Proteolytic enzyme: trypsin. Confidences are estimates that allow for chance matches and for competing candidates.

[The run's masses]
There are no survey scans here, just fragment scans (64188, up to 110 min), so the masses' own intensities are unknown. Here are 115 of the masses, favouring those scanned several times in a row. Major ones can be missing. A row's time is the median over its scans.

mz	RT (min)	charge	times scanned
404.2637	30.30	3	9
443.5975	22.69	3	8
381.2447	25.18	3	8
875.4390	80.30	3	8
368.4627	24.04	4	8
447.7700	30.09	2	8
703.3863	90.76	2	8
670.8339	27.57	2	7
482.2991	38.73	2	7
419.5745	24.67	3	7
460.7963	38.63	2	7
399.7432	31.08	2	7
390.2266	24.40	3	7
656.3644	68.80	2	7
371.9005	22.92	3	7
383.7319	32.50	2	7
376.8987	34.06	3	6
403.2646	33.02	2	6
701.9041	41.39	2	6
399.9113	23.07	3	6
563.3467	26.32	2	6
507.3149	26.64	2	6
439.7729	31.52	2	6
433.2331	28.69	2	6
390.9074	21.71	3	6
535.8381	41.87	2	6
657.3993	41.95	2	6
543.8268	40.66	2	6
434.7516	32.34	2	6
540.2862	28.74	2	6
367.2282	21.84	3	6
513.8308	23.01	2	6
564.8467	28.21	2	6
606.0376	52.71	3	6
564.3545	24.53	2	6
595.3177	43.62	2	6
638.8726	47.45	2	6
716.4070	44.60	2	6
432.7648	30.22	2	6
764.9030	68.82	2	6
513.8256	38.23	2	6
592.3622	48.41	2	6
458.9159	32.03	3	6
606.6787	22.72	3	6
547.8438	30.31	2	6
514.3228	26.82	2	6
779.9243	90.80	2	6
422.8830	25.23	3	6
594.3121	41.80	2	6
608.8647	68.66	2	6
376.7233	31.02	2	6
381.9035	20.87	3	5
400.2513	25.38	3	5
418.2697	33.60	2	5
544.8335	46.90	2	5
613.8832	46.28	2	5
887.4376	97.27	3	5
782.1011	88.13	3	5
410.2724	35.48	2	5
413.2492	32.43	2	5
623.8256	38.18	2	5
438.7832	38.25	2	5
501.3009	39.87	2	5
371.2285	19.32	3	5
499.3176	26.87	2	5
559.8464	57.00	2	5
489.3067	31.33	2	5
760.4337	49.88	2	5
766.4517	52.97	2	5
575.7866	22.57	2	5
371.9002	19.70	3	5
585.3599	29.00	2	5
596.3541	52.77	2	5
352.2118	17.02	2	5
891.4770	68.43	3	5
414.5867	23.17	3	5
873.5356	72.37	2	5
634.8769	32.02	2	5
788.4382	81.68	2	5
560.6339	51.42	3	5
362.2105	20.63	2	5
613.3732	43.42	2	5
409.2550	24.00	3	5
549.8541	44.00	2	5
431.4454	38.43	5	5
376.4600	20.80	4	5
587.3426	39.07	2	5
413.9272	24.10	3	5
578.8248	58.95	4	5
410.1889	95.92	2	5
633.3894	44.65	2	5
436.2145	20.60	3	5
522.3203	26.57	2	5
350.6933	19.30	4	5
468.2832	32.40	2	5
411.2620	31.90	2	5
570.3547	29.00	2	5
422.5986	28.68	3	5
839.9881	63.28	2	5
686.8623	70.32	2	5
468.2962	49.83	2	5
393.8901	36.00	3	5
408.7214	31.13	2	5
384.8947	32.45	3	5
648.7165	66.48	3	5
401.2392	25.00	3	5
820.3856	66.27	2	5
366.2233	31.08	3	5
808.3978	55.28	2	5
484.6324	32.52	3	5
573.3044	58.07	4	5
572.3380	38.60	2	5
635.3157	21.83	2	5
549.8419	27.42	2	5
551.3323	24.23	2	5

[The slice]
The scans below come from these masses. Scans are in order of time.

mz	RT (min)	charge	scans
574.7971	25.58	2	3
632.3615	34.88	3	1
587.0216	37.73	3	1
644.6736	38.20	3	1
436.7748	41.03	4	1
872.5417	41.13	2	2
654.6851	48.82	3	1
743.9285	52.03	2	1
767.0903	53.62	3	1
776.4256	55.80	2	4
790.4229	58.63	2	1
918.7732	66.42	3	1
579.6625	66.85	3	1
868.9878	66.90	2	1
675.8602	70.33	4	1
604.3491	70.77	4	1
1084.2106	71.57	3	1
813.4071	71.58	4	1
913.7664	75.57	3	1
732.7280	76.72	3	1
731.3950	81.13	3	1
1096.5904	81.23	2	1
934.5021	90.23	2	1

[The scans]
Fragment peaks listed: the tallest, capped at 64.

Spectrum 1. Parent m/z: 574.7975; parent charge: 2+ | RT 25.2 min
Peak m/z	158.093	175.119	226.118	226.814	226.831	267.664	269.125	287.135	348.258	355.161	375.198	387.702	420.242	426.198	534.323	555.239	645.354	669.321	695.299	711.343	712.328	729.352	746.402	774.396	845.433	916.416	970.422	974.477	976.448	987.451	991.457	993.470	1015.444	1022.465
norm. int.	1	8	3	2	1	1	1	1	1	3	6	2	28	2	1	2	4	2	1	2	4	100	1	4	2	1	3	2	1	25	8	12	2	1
What each peak is:
mz,ion
175.119,y1
375.198,y3
729.352,y6
420.242,b1
645.354,b3
774.396,b4
845.433,b5
974.477,b6
158.093,y1-NH3
287.135,y2-NH3
711.343,y6-H2O
712.328,y6-NH3
746.402,a4
226.118,int(PQ)
355.161,int(PQE)
426.198,int(PQEA)
555.239,int(PQEAE)
Suggested sequence: (tmtpro)-DPQEAER
Probability correct: 0.98
Close rivals: nothing close

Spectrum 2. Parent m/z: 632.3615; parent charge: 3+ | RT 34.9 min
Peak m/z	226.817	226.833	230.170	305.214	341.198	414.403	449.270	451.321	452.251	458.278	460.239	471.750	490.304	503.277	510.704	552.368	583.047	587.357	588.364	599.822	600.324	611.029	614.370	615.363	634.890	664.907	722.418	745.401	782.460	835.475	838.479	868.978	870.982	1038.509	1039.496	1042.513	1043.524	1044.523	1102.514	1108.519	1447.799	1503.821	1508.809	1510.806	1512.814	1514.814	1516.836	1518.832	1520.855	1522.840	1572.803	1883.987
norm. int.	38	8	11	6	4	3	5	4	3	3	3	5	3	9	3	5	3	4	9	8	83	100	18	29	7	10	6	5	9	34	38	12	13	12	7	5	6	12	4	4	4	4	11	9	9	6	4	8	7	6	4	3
What each peak is:
mz,ion
451.321,y1
552.368,y2
782.460,y4
664.907,y6++
722.418,y7++
452.251,b1
503.277,b2-CH4SO
611.029,precursor-CH4SO+++
305.214,cleaved tag
Suggested sequence: (tmtpro)-M(ox)DNK(tmtpro)TETK(tmtpro)
Probability correct: 0.80
Close rivals: none of these, 0.20

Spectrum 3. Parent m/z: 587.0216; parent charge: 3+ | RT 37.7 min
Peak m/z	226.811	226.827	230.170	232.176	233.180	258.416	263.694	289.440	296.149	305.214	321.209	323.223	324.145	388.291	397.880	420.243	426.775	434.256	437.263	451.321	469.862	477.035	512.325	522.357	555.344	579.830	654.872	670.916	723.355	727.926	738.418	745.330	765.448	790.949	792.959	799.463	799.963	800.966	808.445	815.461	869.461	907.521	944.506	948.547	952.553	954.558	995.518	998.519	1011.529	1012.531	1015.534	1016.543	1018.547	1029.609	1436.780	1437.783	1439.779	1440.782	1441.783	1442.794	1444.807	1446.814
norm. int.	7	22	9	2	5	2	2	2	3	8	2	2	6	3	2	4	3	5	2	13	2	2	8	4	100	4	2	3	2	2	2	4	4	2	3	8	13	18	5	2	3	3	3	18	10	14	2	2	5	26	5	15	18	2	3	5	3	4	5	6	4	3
What each peak is:
mz,ion
451.321,y1
808.445,y4
907.521,y5
420.243,b1
426.775,b2++
654.872,b6++
305.214,cleaved tag
Suggested sequence: (tmtpro)-DK(tmtpro)VNQDK(tmtpro)
Probability correct: 0.55
Close rivals: none of these, 0.45

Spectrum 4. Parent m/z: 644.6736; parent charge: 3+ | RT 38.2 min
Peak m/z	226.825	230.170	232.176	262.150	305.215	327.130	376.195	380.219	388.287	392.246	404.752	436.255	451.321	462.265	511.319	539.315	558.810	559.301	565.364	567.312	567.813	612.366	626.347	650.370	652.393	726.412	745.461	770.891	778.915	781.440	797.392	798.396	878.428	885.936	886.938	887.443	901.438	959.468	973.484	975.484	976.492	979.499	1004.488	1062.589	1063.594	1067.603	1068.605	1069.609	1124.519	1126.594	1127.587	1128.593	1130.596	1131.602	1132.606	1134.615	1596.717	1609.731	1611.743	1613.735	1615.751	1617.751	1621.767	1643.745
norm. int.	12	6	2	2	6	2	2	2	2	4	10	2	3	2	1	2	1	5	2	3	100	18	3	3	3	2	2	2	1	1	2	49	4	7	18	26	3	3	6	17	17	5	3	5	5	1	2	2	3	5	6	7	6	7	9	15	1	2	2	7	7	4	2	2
What each peak is:
mz,ion
262.150,y2
376.195,y3
404.752,y4++
462.265,y5++
1134.615,y7
567.813,y7++
770.891,y11++
392.246,b1
539.315,b2
626.347,b3
798.396,b5
1124.519,b8
778.915,b9++
558.810,y7-H2O++
559.301,y7-NH3++
511.319,a2
327.130,int(DPN)
305.215,cleaved tag
Suggested sequence: (tmtpro)-SFSGDPNDK(tmtpro)NSR
Probability correct: 0.99
Close rivals: nothing close

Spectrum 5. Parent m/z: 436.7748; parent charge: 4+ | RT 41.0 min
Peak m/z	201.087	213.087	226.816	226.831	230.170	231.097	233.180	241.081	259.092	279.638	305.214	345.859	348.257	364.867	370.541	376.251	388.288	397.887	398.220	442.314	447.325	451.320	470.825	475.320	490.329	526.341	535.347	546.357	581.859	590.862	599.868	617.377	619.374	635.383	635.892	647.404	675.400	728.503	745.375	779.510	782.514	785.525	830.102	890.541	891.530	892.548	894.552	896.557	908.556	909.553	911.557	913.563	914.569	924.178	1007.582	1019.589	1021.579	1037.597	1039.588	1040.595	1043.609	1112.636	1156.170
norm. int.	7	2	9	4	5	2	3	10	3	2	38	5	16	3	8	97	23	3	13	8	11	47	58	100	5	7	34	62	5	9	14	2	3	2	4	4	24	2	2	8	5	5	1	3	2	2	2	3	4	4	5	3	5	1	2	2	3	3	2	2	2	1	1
What each peak is:
mz,ion
451.320,y1
442.314,y2++
470.825,y3++
535.347,y4++
599.868,y5++
635.383,y6++
376.251,b1
475.320,b2
546.357,b3
675.400,b4
526.341,y4-H2O++
590.862,y5-H2O++
348.257,a1
447.325,a2
647.404,a4
201.087,int(AE)
231.097,int(EE-CO)
241.081,int(EE-H2O)
259.092,int(EE)
490.329,int(GK(tmtpro))
619.374,int(EGK(tmtpro))
305.214,cleaved tag
Suggested sequence: (tmtpro)-AVAEEGK(tmtpro)K(tmtpro)
Probability correct: 0.99
Close rivals: nothing close

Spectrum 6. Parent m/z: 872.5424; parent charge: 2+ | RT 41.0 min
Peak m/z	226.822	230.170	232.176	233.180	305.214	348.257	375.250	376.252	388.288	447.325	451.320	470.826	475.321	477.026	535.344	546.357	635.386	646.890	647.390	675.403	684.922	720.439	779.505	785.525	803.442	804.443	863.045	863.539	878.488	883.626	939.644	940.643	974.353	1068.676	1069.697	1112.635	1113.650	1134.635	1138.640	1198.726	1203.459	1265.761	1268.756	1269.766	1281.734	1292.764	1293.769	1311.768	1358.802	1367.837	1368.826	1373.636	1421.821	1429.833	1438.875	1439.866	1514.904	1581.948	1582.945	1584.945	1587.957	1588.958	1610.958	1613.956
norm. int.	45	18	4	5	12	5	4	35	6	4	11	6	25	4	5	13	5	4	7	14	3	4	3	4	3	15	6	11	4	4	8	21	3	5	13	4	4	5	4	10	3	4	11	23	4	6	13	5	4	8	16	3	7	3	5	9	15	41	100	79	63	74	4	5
The same neutral mass as scan 5, in a different charge state and at about the same time. Shared peaks include scan 5's b1, b2, b3, b4, y1, y4++ and y6++.
What each peak is:
mz,ion
451.320,y1
883.626,y2
940.643,y3
535.344,y4++
1198.726,y5
1269.766,y6
635.386,y6++
1368.826,y7
684.922,y7++
376.252,b1
475.321,b2
546.357,b3
675.403,b4
804.443,b5
1293.769,b7
647.390,b7++
348.257,a1
447.325,a2
863.539,precursor-H2O++
305.214,cleaved tag
Suggested sequence: (tmtpro)-AVAEEGK(tmtpro)K(tmtpro)
Probability correct: 0.99
Close rivals: nothing close

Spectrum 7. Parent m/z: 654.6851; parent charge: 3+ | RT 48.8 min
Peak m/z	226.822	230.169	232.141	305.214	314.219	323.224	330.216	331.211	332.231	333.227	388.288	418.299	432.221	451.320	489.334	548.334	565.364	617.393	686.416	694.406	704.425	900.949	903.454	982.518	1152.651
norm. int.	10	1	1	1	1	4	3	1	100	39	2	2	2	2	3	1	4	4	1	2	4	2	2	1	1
What each peak is:
mz,ion
451.320,y1
565.364,y2
694.406,y3
418.299,b1
489.334,b2
617.393,b3
704.425,b4
982.518,b6
548.334,y2-NH3
686.416,b4-H2O
305.214,cleaved tag
Suggested sequence: (tmtpro)-LAQSYDGTQENK(tmtpro)
Probability correct: 0.90
Close rivals: nothing close

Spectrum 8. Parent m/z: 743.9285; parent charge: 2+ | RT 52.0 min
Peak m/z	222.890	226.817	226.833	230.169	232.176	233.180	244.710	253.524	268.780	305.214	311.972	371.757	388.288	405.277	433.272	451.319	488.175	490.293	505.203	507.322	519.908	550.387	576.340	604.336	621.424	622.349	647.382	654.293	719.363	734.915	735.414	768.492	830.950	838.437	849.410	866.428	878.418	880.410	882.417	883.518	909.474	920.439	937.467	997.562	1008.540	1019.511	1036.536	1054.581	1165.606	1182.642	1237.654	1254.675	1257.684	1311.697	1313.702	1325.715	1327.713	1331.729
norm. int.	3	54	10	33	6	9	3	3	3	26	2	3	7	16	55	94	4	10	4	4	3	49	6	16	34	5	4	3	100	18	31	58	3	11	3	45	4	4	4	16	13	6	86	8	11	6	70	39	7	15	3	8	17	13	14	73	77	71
What each peak is:
mz,ion
451.319,y1
550.387,y2
621.424,y3
768.492,y4
883.518,y5
997.562,y6
1054.581,y7
433.272,b1
490.293,b2
604.336,b3
719.363,b4
866.428,b5
937.467,b6
1036.536,b7
849.410,b5-NH3
920.439,b6-NH3
1019.511,b7-NH3
405.277,a1
576.340,a3
838.437,a5
909.474,a6
1008.540,a7
734.915,precursor-H2O++
735.414,precursor-NH3++
305.214,cleaved tag
Suggested sequence: (tmtpro)-QGNDFAVK(tmtpro)
Probability correct: 0.99
Close rivals: nothing close

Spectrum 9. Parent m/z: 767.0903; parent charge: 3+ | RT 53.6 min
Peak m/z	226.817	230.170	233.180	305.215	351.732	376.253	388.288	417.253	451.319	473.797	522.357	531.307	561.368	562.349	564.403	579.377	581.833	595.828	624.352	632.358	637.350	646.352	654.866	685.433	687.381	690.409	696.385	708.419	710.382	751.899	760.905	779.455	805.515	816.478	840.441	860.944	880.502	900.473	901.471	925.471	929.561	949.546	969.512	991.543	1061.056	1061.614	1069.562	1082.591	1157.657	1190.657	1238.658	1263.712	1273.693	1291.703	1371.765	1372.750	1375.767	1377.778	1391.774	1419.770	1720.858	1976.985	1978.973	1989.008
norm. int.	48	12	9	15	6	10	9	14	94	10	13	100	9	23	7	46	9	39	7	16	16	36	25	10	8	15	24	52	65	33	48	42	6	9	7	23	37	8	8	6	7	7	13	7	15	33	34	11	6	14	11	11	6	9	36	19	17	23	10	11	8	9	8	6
What each peak is:
mz,ion
451.319,y1
579.377,y2
708.419,y3
779.455,y4
880.502,y5
1238.658,y8
351.732,b3++
417.253,b4++
473.797,b5++
1061.614,b6
531.307,b6++
1190.657,b7
595.828,b7++
1291.703,b8
646.352,b8++
710.382,b9++
760.905,b10++
860.944,b12++
561.368,y2-H2O
562.349,y2-NH3
690.409,y3-H2O
991.543,y6-NH3
685.433,b3-NH3
816.478,b4-NH3
929.561,b5-NH3
1273.693,b8-H2O
637.350,b8-H2O++
751.899,b10-H2O++
305.215,cleaved tag
Suggested sequence: (tmtpro)-RQLMLDETQTAEQK(tmtpro)
Probability correct: 0.99
Close rivals: nothing close

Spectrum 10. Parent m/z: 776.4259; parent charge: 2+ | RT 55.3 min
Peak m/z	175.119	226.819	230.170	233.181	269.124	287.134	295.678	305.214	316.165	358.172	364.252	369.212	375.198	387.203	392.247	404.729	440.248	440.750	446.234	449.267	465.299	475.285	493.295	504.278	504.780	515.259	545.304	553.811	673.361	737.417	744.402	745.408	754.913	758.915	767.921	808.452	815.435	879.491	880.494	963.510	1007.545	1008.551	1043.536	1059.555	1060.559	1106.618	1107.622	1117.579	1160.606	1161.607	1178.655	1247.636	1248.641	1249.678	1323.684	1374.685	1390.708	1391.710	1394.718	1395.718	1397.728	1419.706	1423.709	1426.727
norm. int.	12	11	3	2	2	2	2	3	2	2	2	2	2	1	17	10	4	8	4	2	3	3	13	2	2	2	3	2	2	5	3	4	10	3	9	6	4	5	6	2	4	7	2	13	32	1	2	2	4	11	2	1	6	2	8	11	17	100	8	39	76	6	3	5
What each peak is:
mz,ion
175.119,y1
375.198,y3
446.234,y4
545.304,y5
673.361,y6
744.402,y7
815.435,y8
1059.555,y10
1160.606,y11
392.247,b1
493.295,b2
737.417,b4
808.452,b5
879.491,b6
1007.545,b7
1106.618,b8
287.134,y2-NH3
358.172,y3-NH3
475.285,b2-H2O
364.252,a1
465.299,a2
767.921,precursor-NH3++
316.165,int(PFA)
387.203,int(PFAA)
515.259,int(PFAAQ)
305.214,cleaved tag
1107.622,b8 13C
Suggested sequence: (tmtpro)-STPFAAQVAAER
Probability correct: 0.99
Close rivals: nothing close

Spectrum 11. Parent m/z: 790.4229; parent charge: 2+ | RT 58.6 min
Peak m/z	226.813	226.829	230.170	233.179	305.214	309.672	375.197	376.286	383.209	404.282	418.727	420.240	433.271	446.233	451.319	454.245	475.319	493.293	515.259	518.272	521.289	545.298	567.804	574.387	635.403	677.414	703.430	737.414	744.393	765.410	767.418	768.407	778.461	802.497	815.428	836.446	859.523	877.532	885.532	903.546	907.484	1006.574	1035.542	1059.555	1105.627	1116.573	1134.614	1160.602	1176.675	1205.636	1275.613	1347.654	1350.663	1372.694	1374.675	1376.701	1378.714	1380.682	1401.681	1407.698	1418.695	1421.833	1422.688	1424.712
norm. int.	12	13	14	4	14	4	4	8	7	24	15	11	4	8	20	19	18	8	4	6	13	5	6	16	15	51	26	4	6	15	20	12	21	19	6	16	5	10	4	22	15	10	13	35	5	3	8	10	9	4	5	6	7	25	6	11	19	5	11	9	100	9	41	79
Compared with scan 10, this peptide measures about 27.99 Da heavier. Shared peaks include scan 10's y3, y4, y5, y7, y8, y10 and y11. Moved by the same mass: that scan's b1 to 420.240, b2 to 521.289, b4 to 765.410, b5 to 836.446, b6 to 907.484.
What each peak is:
mz,ion
375.197,y3
446.233,y4
545.298,y5
744.393,y7
815.428,y8
1059.555,y10
1160.602,y11
420.240,b1
521.289,b2
765.410,b4
836.446,b5
907.484,b6
1035.542,b7
1134.614,b8
1205.636,b9
493.293,a2
737.414,a4
305.214,cleaved tag
Suggested sequence: (tmtpro)-S(fo)TPFAAQVAAER
Probability correct: 0.90
Close rivals: nothing close

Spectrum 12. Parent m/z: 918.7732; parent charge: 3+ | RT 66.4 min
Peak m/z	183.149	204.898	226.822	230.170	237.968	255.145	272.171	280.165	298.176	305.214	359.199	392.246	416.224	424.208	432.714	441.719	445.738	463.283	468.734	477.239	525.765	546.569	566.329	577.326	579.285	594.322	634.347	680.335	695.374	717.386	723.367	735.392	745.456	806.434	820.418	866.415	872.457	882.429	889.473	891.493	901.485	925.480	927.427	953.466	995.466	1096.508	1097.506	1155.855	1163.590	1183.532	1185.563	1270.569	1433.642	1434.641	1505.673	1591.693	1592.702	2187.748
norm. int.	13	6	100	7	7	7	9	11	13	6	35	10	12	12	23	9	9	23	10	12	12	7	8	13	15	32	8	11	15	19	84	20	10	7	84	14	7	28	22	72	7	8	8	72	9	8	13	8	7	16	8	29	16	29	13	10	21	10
What each peak is:
mz,ion
272.171,y2
359.199,y3
416.224,y4
579.285,y5
680.335,y6
866.415,y7
995.466,y8
1096.508,y9
1183.532,y10
1270.569,y11
1433.642,y12
1591.693,y14
577.326,b3
634.347,b4
735.392,b5
882.429,b6
953.466,b7
1163.590,b9
255.145,y2-NH3
717.386,b5-H2O
889.473,b7-CH4SO
280.165,int(PLS-H2O)
298.176,int(PLS)
305.214,cleaved tag
Suggested sequence: (tmtpro)-NASGTM(ox)APLSAYSSTEWTYGSPR
Probability correct: 0.99
Close rivals: nothing close

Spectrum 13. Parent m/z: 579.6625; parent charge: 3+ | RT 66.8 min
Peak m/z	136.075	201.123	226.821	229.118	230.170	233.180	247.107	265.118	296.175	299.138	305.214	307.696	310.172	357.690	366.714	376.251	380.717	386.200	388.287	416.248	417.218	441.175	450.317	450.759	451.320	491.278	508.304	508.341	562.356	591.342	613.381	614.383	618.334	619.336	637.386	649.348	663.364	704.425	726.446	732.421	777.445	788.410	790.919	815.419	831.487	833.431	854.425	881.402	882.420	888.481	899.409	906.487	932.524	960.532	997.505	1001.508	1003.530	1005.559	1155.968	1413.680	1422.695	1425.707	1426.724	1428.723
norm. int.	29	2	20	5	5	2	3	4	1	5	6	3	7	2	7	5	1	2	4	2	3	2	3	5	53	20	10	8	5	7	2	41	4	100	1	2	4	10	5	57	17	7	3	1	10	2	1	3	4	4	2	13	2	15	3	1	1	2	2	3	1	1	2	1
What each peak is:
mz,ion
451.320,y1
614.383,y2
307.696,y2++
777.445,y3
906.487,y4
1005.559,y5
376.251,b1
491.278,b2
619.336,b3
732.421,b4
831.487,b5
960.532,b6
380.717,y3-NH3++
888.481,y4-H2O
591.342,a3
704.425,a4
201.123,int(VE-CO)
229.118,int(VE)
136.075,immonium Y
305.214,cleaved tag
Suggested sequence: (tmtpro)-ADQIVEYYK(tmtpro)
Probability correct: 0.99
Close rivals: nothing close

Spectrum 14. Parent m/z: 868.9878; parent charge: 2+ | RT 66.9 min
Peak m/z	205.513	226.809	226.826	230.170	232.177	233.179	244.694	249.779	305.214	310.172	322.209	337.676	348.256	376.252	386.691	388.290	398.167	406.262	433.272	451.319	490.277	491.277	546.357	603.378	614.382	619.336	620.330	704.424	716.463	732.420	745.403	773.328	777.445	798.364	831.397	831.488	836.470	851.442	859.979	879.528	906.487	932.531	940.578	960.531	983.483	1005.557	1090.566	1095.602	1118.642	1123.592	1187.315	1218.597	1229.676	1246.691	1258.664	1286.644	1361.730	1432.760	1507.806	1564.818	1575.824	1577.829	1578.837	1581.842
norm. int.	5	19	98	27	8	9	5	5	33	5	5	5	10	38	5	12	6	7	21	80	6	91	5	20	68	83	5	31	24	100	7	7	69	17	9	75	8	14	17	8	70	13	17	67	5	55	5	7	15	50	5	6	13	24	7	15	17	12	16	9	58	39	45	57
Same neutral mass as scan 13, at another charge and at about the same time. Shared peaks include scan 13's b4, b5, b6, y1, y2, y3, y4 and y5.
What each peak is:
mz,ion
451.319,y1
614.382,y2
777.445,y3
906.487,y4
1005.557,y5
1118.642,y6
1246.691,y7
1361.730,y8
376.252,b1
491.277,b2
619.336,b3
732.420,b4
831.488,b5
960.531,b6
1123.592,b7
1229.676,y7-NH3
348.256,a1
704.424,a4
932.531,a6
1095.602,a7
859.979,precursor-H2O++
305.214,cleaved tag
Suggested sequence: (tmtpro)-ADQIVEYYK(tmtpro)
Probability correct: 0.99
Close rivals: nothing close

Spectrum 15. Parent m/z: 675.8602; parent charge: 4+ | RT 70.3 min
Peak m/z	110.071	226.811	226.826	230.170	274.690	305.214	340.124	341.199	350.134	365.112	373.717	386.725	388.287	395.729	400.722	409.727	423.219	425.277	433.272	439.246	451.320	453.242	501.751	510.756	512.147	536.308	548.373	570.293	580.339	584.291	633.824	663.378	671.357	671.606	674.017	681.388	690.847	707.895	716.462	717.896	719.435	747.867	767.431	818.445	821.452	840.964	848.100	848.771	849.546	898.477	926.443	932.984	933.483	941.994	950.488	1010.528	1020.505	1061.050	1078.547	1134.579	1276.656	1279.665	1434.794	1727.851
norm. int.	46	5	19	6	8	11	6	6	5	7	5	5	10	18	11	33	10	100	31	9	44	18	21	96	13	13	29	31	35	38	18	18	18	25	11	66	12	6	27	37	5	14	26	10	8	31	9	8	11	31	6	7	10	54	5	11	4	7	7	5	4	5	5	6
What each peak is:
mz,ion
451.320,y1
849.546,y4
425.277,y4++
1434.794,y9
717.896,y9++
767.431,y10++
840.964,y11++
898.477,y12++
941.994,y13++
1010.528,y14++
674.017,y14+++
1134.579,y16++
433.272,b1
580.339,b2
681.388,b3
818.445,b4
409.727,b4++
453.242,b5++
1020.505,b6
510.756,b6++
584.291,b7++
633.824,b8++
690.847,b9++
747.867,b10++
926.443,b13++
719.435,y3-NH3
932.984,y13-H2O++
933.483,y13-NH3++
663.378,b3-H2O
400.722,b4-H2O++
501.751,b6-H2O++
671.357,precursor-H2O++++
671.606,precursor-NH3++++
340.124,int(HSD)
350.134,int(SDF)
110.071,immonium H
305.214,cleaved tag
Suggested sequence: (tmtpro)-QFTHSDFVNNLEDLREK(tmtpro)
Probability correct: 0.99
Close rivals: nothing close

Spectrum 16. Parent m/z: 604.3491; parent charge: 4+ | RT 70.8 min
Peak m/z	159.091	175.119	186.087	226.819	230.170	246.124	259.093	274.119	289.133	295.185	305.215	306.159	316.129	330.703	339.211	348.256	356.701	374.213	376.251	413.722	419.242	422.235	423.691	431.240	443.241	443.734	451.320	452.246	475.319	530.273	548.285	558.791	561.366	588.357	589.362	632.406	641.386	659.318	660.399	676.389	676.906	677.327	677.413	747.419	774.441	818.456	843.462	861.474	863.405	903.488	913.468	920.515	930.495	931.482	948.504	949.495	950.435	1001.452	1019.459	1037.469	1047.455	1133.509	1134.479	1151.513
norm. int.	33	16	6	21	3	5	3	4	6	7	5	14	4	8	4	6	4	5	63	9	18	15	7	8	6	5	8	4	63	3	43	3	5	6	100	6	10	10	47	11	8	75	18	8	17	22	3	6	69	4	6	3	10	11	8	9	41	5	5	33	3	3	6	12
What each peak is:
mz,ion
451.320,y1
677.413,y3
339.211,y3++
641.386,y6++
676.906,y7++
676.389,b3
747.419,b4
818.456,b5
949.495,b6
931.482,b6-H2O
305.215,cleaved tag
Suggested sequence: (tmtpro)-IEEAAMLAGK(tmtpro)DPEK(tmtpro)
Probability correct: 0.99
Close rivals: nothing close

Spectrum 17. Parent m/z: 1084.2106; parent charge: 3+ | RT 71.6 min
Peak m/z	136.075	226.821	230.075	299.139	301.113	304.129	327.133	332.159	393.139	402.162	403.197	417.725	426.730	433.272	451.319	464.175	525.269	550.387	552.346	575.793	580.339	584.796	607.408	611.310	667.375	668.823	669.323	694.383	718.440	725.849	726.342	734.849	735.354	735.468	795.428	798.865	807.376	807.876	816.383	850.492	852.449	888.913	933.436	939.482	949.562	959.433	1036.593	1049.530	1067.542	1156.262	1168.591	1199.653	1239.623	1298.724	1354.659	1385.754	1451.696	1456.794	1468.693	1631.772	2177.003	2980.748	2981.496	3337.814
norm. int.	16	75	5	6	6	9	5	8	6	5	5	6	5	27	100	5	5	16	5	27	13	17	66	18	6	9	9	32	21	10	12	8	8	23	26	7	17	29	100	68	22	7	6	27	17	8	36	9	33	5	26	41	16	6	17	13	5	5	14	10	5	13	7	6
What each peak is:
mz,ion
451.319,y1
550.387,y2
607.408,y3
735.468,y4
850.492,y5
949.562,y6
1036.593,y7
1199.653,y8
1298.724,y9
1385.754,y10
1456.794,y11
433.272,b1
580.339,b2
694.383,b3
795.428,b4
852.449,b5
939.482,b6
1067.542,b7
1168.591,b8
1239.623,b9
1354.659,b10
1468.693,b11
1631.772,b12
718.440,y4-NH3
1049.530,b7-H2O
552.346,a2
230.075,int(DN)
299.139,int(YY-CO)
301.113,int(ADN)
327.133,int(YY)
393.139,int(DNY)
402.162,int(TADN)
464.175,int(ADNY)
136.075,immonium Y
Suggested sequence: (tmtpro)-QFNTGSQTADNYYASVYSVDQGVK(tmtpro)
Probability correct: 0.99
Close rivals: nothing close

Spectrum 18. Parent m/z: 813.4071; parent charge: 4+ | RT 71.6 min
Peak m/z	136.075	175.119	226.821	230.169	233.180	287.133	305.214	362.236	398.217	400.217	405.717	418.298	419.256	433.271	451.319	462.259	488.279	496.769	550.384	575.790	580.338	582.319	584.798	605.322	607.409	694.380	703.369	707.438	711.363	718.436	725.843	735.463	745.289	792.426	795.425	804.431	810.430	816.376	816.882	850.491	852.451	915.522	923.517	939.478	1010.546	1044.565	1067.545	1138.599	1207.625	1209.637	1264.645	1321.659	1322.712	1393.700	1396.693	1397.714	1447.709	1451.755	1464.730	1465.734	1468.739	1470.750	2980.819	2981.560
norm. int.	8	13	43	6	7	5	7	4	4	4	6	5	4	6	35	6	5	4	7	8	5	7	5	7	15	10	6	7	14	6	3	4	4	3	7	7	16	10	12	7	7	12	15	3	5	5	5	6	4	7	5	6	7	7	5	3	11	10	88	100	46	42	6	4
Same neutral mass as scan 17, in a different charge state and at about the same time. The peaks in common include that scan's b5, b6, b7, y1, y2, y3, y4 and y5.
What each peak is:
mz,ion
451.319,y1
550.384,y2
607.409,y3
735.463,y4
850.491,y5
810.430,y12++
433.271,b1
580.338,b2
694.380,b3
795.425,b4
852.451,b5
939.478,b6
1067.545,b7
718.436,y4-NH3
136.075,immonium Y
305.214,cleaved tag
Suggested sequence: (tmtpro)-QFNTGSQTADNYYASVYSVDQGVK(tmtpro)
Probability correct: 0.99
Close rivals: nothing close

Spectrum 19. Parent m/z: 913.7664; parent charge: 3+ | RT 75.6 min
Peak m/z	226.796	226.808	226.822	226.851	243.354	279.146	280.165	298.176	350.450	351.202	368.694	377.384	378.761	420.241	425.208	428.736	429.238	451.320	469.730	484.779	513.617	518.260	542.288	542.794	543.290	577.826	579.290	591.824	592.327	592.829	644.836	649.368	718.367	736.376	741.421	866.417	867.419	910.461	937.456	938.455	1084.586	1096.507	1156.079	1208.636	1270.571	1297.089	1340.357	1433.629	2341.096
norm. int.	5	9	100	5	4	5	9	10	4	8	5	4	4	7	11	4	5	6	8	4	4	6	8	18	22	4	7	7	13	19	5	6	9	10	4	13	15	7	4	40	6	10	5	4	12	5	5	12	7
Against scan 12, the neutral mass is about 15.02 Da lighter. Recurring here: that scan's y5, y7, y9, y11 and y12. Moved by the same mass: scan 12's b6 to 867.419, b7 to 938.455.
What each peak is:
mz,ion
579.290,y5
866.417,y7
1096.507,y9
1270.571,y11
1433.629,y12
420.241,b1
736.376,b5
867.419,b6
938.455,b7
718.367,b5-H2O
910.461,a7
280.165,int(PLS-H2O)
298.176,int(PLS)
Suggested sequence: (tmtpro)-N(deam)ASGTMAPLSAYSSTEWTYGSPR
Probability correct: 0.90
Close rivals: nothing close

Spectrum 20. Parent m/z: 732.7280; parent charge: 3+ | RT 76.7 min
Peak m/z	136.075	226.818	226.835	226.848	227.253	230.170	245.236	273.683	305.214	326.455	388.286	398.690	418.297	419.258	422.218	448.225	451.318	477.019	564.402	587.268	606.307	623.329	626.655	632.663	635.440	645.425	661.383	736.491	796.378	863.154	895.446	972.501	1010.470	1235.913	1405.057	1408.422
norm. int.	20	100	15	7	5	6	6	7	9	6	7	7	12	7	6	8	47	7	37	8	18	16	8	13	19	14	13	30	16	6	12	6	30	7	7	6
What each peak is:
mz,ion
451.318,y1
564.402,y2
635.440,y3
736.491,y4
606.307,b3
796.378,b4
895.446,b5
1010.470,b6
136.075,immonium Y
305.214,cleaved tag
Suggested sequence: (tmtpro)-DADW(kyn)VDYSTVTALK(tmtpro)
Probability correct: 0.90
Close rivals: nothing close

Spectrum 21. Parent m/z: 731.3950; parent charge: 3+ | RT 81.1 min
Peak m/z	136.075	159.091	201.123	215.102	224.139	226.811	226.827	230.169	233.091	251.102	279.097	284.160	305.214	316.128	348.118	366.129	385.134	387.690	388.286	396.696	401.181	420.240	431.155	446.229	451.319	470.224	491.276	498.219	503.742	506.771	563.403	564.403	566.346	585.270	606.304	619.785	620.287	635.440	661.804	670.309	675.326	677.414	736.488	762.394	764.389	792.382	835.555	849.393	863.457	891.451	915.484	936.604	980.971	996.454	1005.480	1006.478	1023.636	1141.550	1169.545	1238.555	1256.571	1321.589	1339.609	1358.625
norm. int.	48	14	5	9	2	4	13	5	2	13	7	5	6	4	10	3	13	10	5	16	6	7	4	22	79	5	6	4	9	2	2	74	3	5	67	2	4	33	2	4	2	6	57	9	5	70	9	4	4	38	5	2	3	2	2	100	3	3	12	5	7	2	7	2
Relative to scan 20, this peptide measures about 4.00 Da lighter. Shared peaks include scan 20's b3, y1, y2, y3 and y4. Moved by the same mass: scan 20's b4 to 792.382, b5 to 891.451, b6 to 1006.478.
What each peak is:
mz,ion
451.319,y1
564.403,y2
635.440,y3
736.488,y4
835.555,y5
936.604,y6
1023.636,y7
420.240,b1
491.276,b2
606.304,b3
792.382,b4
891.451,b5
1006.478,b6
1169.545,b7
1256.571,b8
1238.555,b8-H2O
1339.609,b9-H2O
764.389,a4
863.457,a5
1141.550,a7
201.123,int(TV)
215.102,int(VD)
233.091,int(YS-H2O)
251.102,int(YS)
279.097,int(DY)
348.118,int(DYS-H2O)
366.129,int(DYS)
401.181,int(DWV)
136.075,immonium Y
159.091,immonium W
305.214,cleaved tag
Suggested sequence: (tmtpro)-DADWVDYSTVTALK(tmtpro)
Probability correct: 0.99
Close rivals: nothing close

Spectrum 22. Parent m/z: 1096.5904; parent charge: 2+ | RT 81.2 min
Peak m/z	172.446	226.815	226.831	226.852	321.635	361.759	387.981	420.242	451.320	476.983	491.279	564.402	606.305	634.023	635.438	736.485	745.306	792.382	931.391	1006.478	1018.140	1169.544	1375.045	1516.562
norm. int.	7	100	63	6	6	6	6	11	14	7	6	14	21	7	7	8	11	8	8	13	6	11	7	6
Same neutral mass as scan 21, in a different charge state and at about the same time. The peaks in common include that scan's b3, b4, b6, b7, y1, y2, y3 and y4.
What each peak is:
mz,ion
451.320,y1
564.402,y2
635.438,y3
736.485,y4
420.242,b1
491.279,b2
606.305,b3
792.382,b4
1006.478,b6
1169.544,b7
Suggested sequence: (tmtpro)-DADWVDYSTVTALK(tmtpro)
Probability correct: 0.99
Close rivals: nothing close

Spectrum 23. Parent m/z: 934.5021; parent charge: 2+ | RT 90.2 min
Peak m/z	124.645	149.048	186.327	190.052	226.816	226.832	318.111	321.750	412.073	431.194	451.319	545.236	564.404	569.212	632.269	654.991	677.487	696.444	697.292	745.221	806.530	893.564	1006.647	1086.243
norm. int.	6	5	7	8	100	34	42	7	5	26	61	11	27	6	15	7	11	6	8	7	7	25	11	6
What each peak is:
mz,ion
451.319,y1
564.404,y2
677.487,y3
806.530,y4
893.564,y5
1006.647,y6
190.052,b1
318.111,b2
431.194,b3
545.236,b4
632.269,b5
Suggested sequence: (ac)-M(ox)QLNSTEISELIK(tmtpro)
Probability correct: 0.99
Close rivals: nothing close

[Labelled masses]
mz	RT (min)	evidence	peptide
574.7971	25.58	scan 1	(tmtpro)-DPQEAER
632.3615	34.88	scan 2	(tmtpro)-M(ox)DNK(tmtpro)TETK(tmtpro) (uncertain)
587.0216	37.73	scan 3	(tmtpro)-DK(tmtpro)VNQDK(tmtpro) (uncertain)
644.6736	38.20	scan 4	(tmtpro)-SFSGDPNDK(tmtpro)NSR
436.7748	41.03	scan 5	(tmtpro)-AVAEEGK(tmtpro)K(tmtpro)
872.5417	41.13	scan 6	(tmtpro)-AVAEEGK(tmtpro)K(tmtpro)
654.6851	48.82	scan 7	(tmtpro)-LAQSYDGTQENK(tmtpro)
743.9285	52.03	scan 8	(tmtpro)-QGNDFAVK(tmtpro)
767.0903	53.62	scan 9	(tmtpro)-RQLMLDETQTAEQK(tmtpro)
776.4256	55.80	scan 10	(tmtpro)-STPFAAQVAAER
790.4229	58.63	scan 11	(tmtpro)-S(fo)TPFAAQVAAER
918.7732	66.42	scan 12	(tmtpro)-NASGTM(ox)APLSAYSSTEWTYGSPR
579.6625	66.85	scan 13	(tmtpro)-ADQIVEYYK(tmtpro)
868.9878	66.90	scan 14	(tmtpro)-ADQIVEYYK(tmtpro)
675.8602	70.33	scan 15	(tmtpro)-QFTHSDFVNNLEDLREK(tmtpro)
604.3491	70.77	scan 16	(tmtpro)-IEEAAMLAGK(tmtpro)DPEK(tmtpro)
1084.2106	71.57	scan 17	(tmtpro)-QFNTGSQTADNYYASVYSVDQGVK(tmtpro)
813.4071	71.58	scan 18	(tmtpro)-QFNTGSQTADNYYASVYSVDQGVK(tmtpro)
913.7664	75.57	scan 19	(tmtpro)-N(deam)ASGTMAPLSAYSSTEWTYGSPR
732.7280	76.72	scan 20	(tmtpro)-DADW(kyn)VDYSTVTALK(tmtpro)
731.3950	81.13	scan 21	(tmtpro)-DADWVDYSTVTALK(tmtpro)
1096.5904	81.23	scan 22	(tmtpro)-DADWVDYSTVTALK(tmtpro)
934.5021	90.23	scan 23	(ac)-M(ox)QLNSTEISELIK(tmtpro)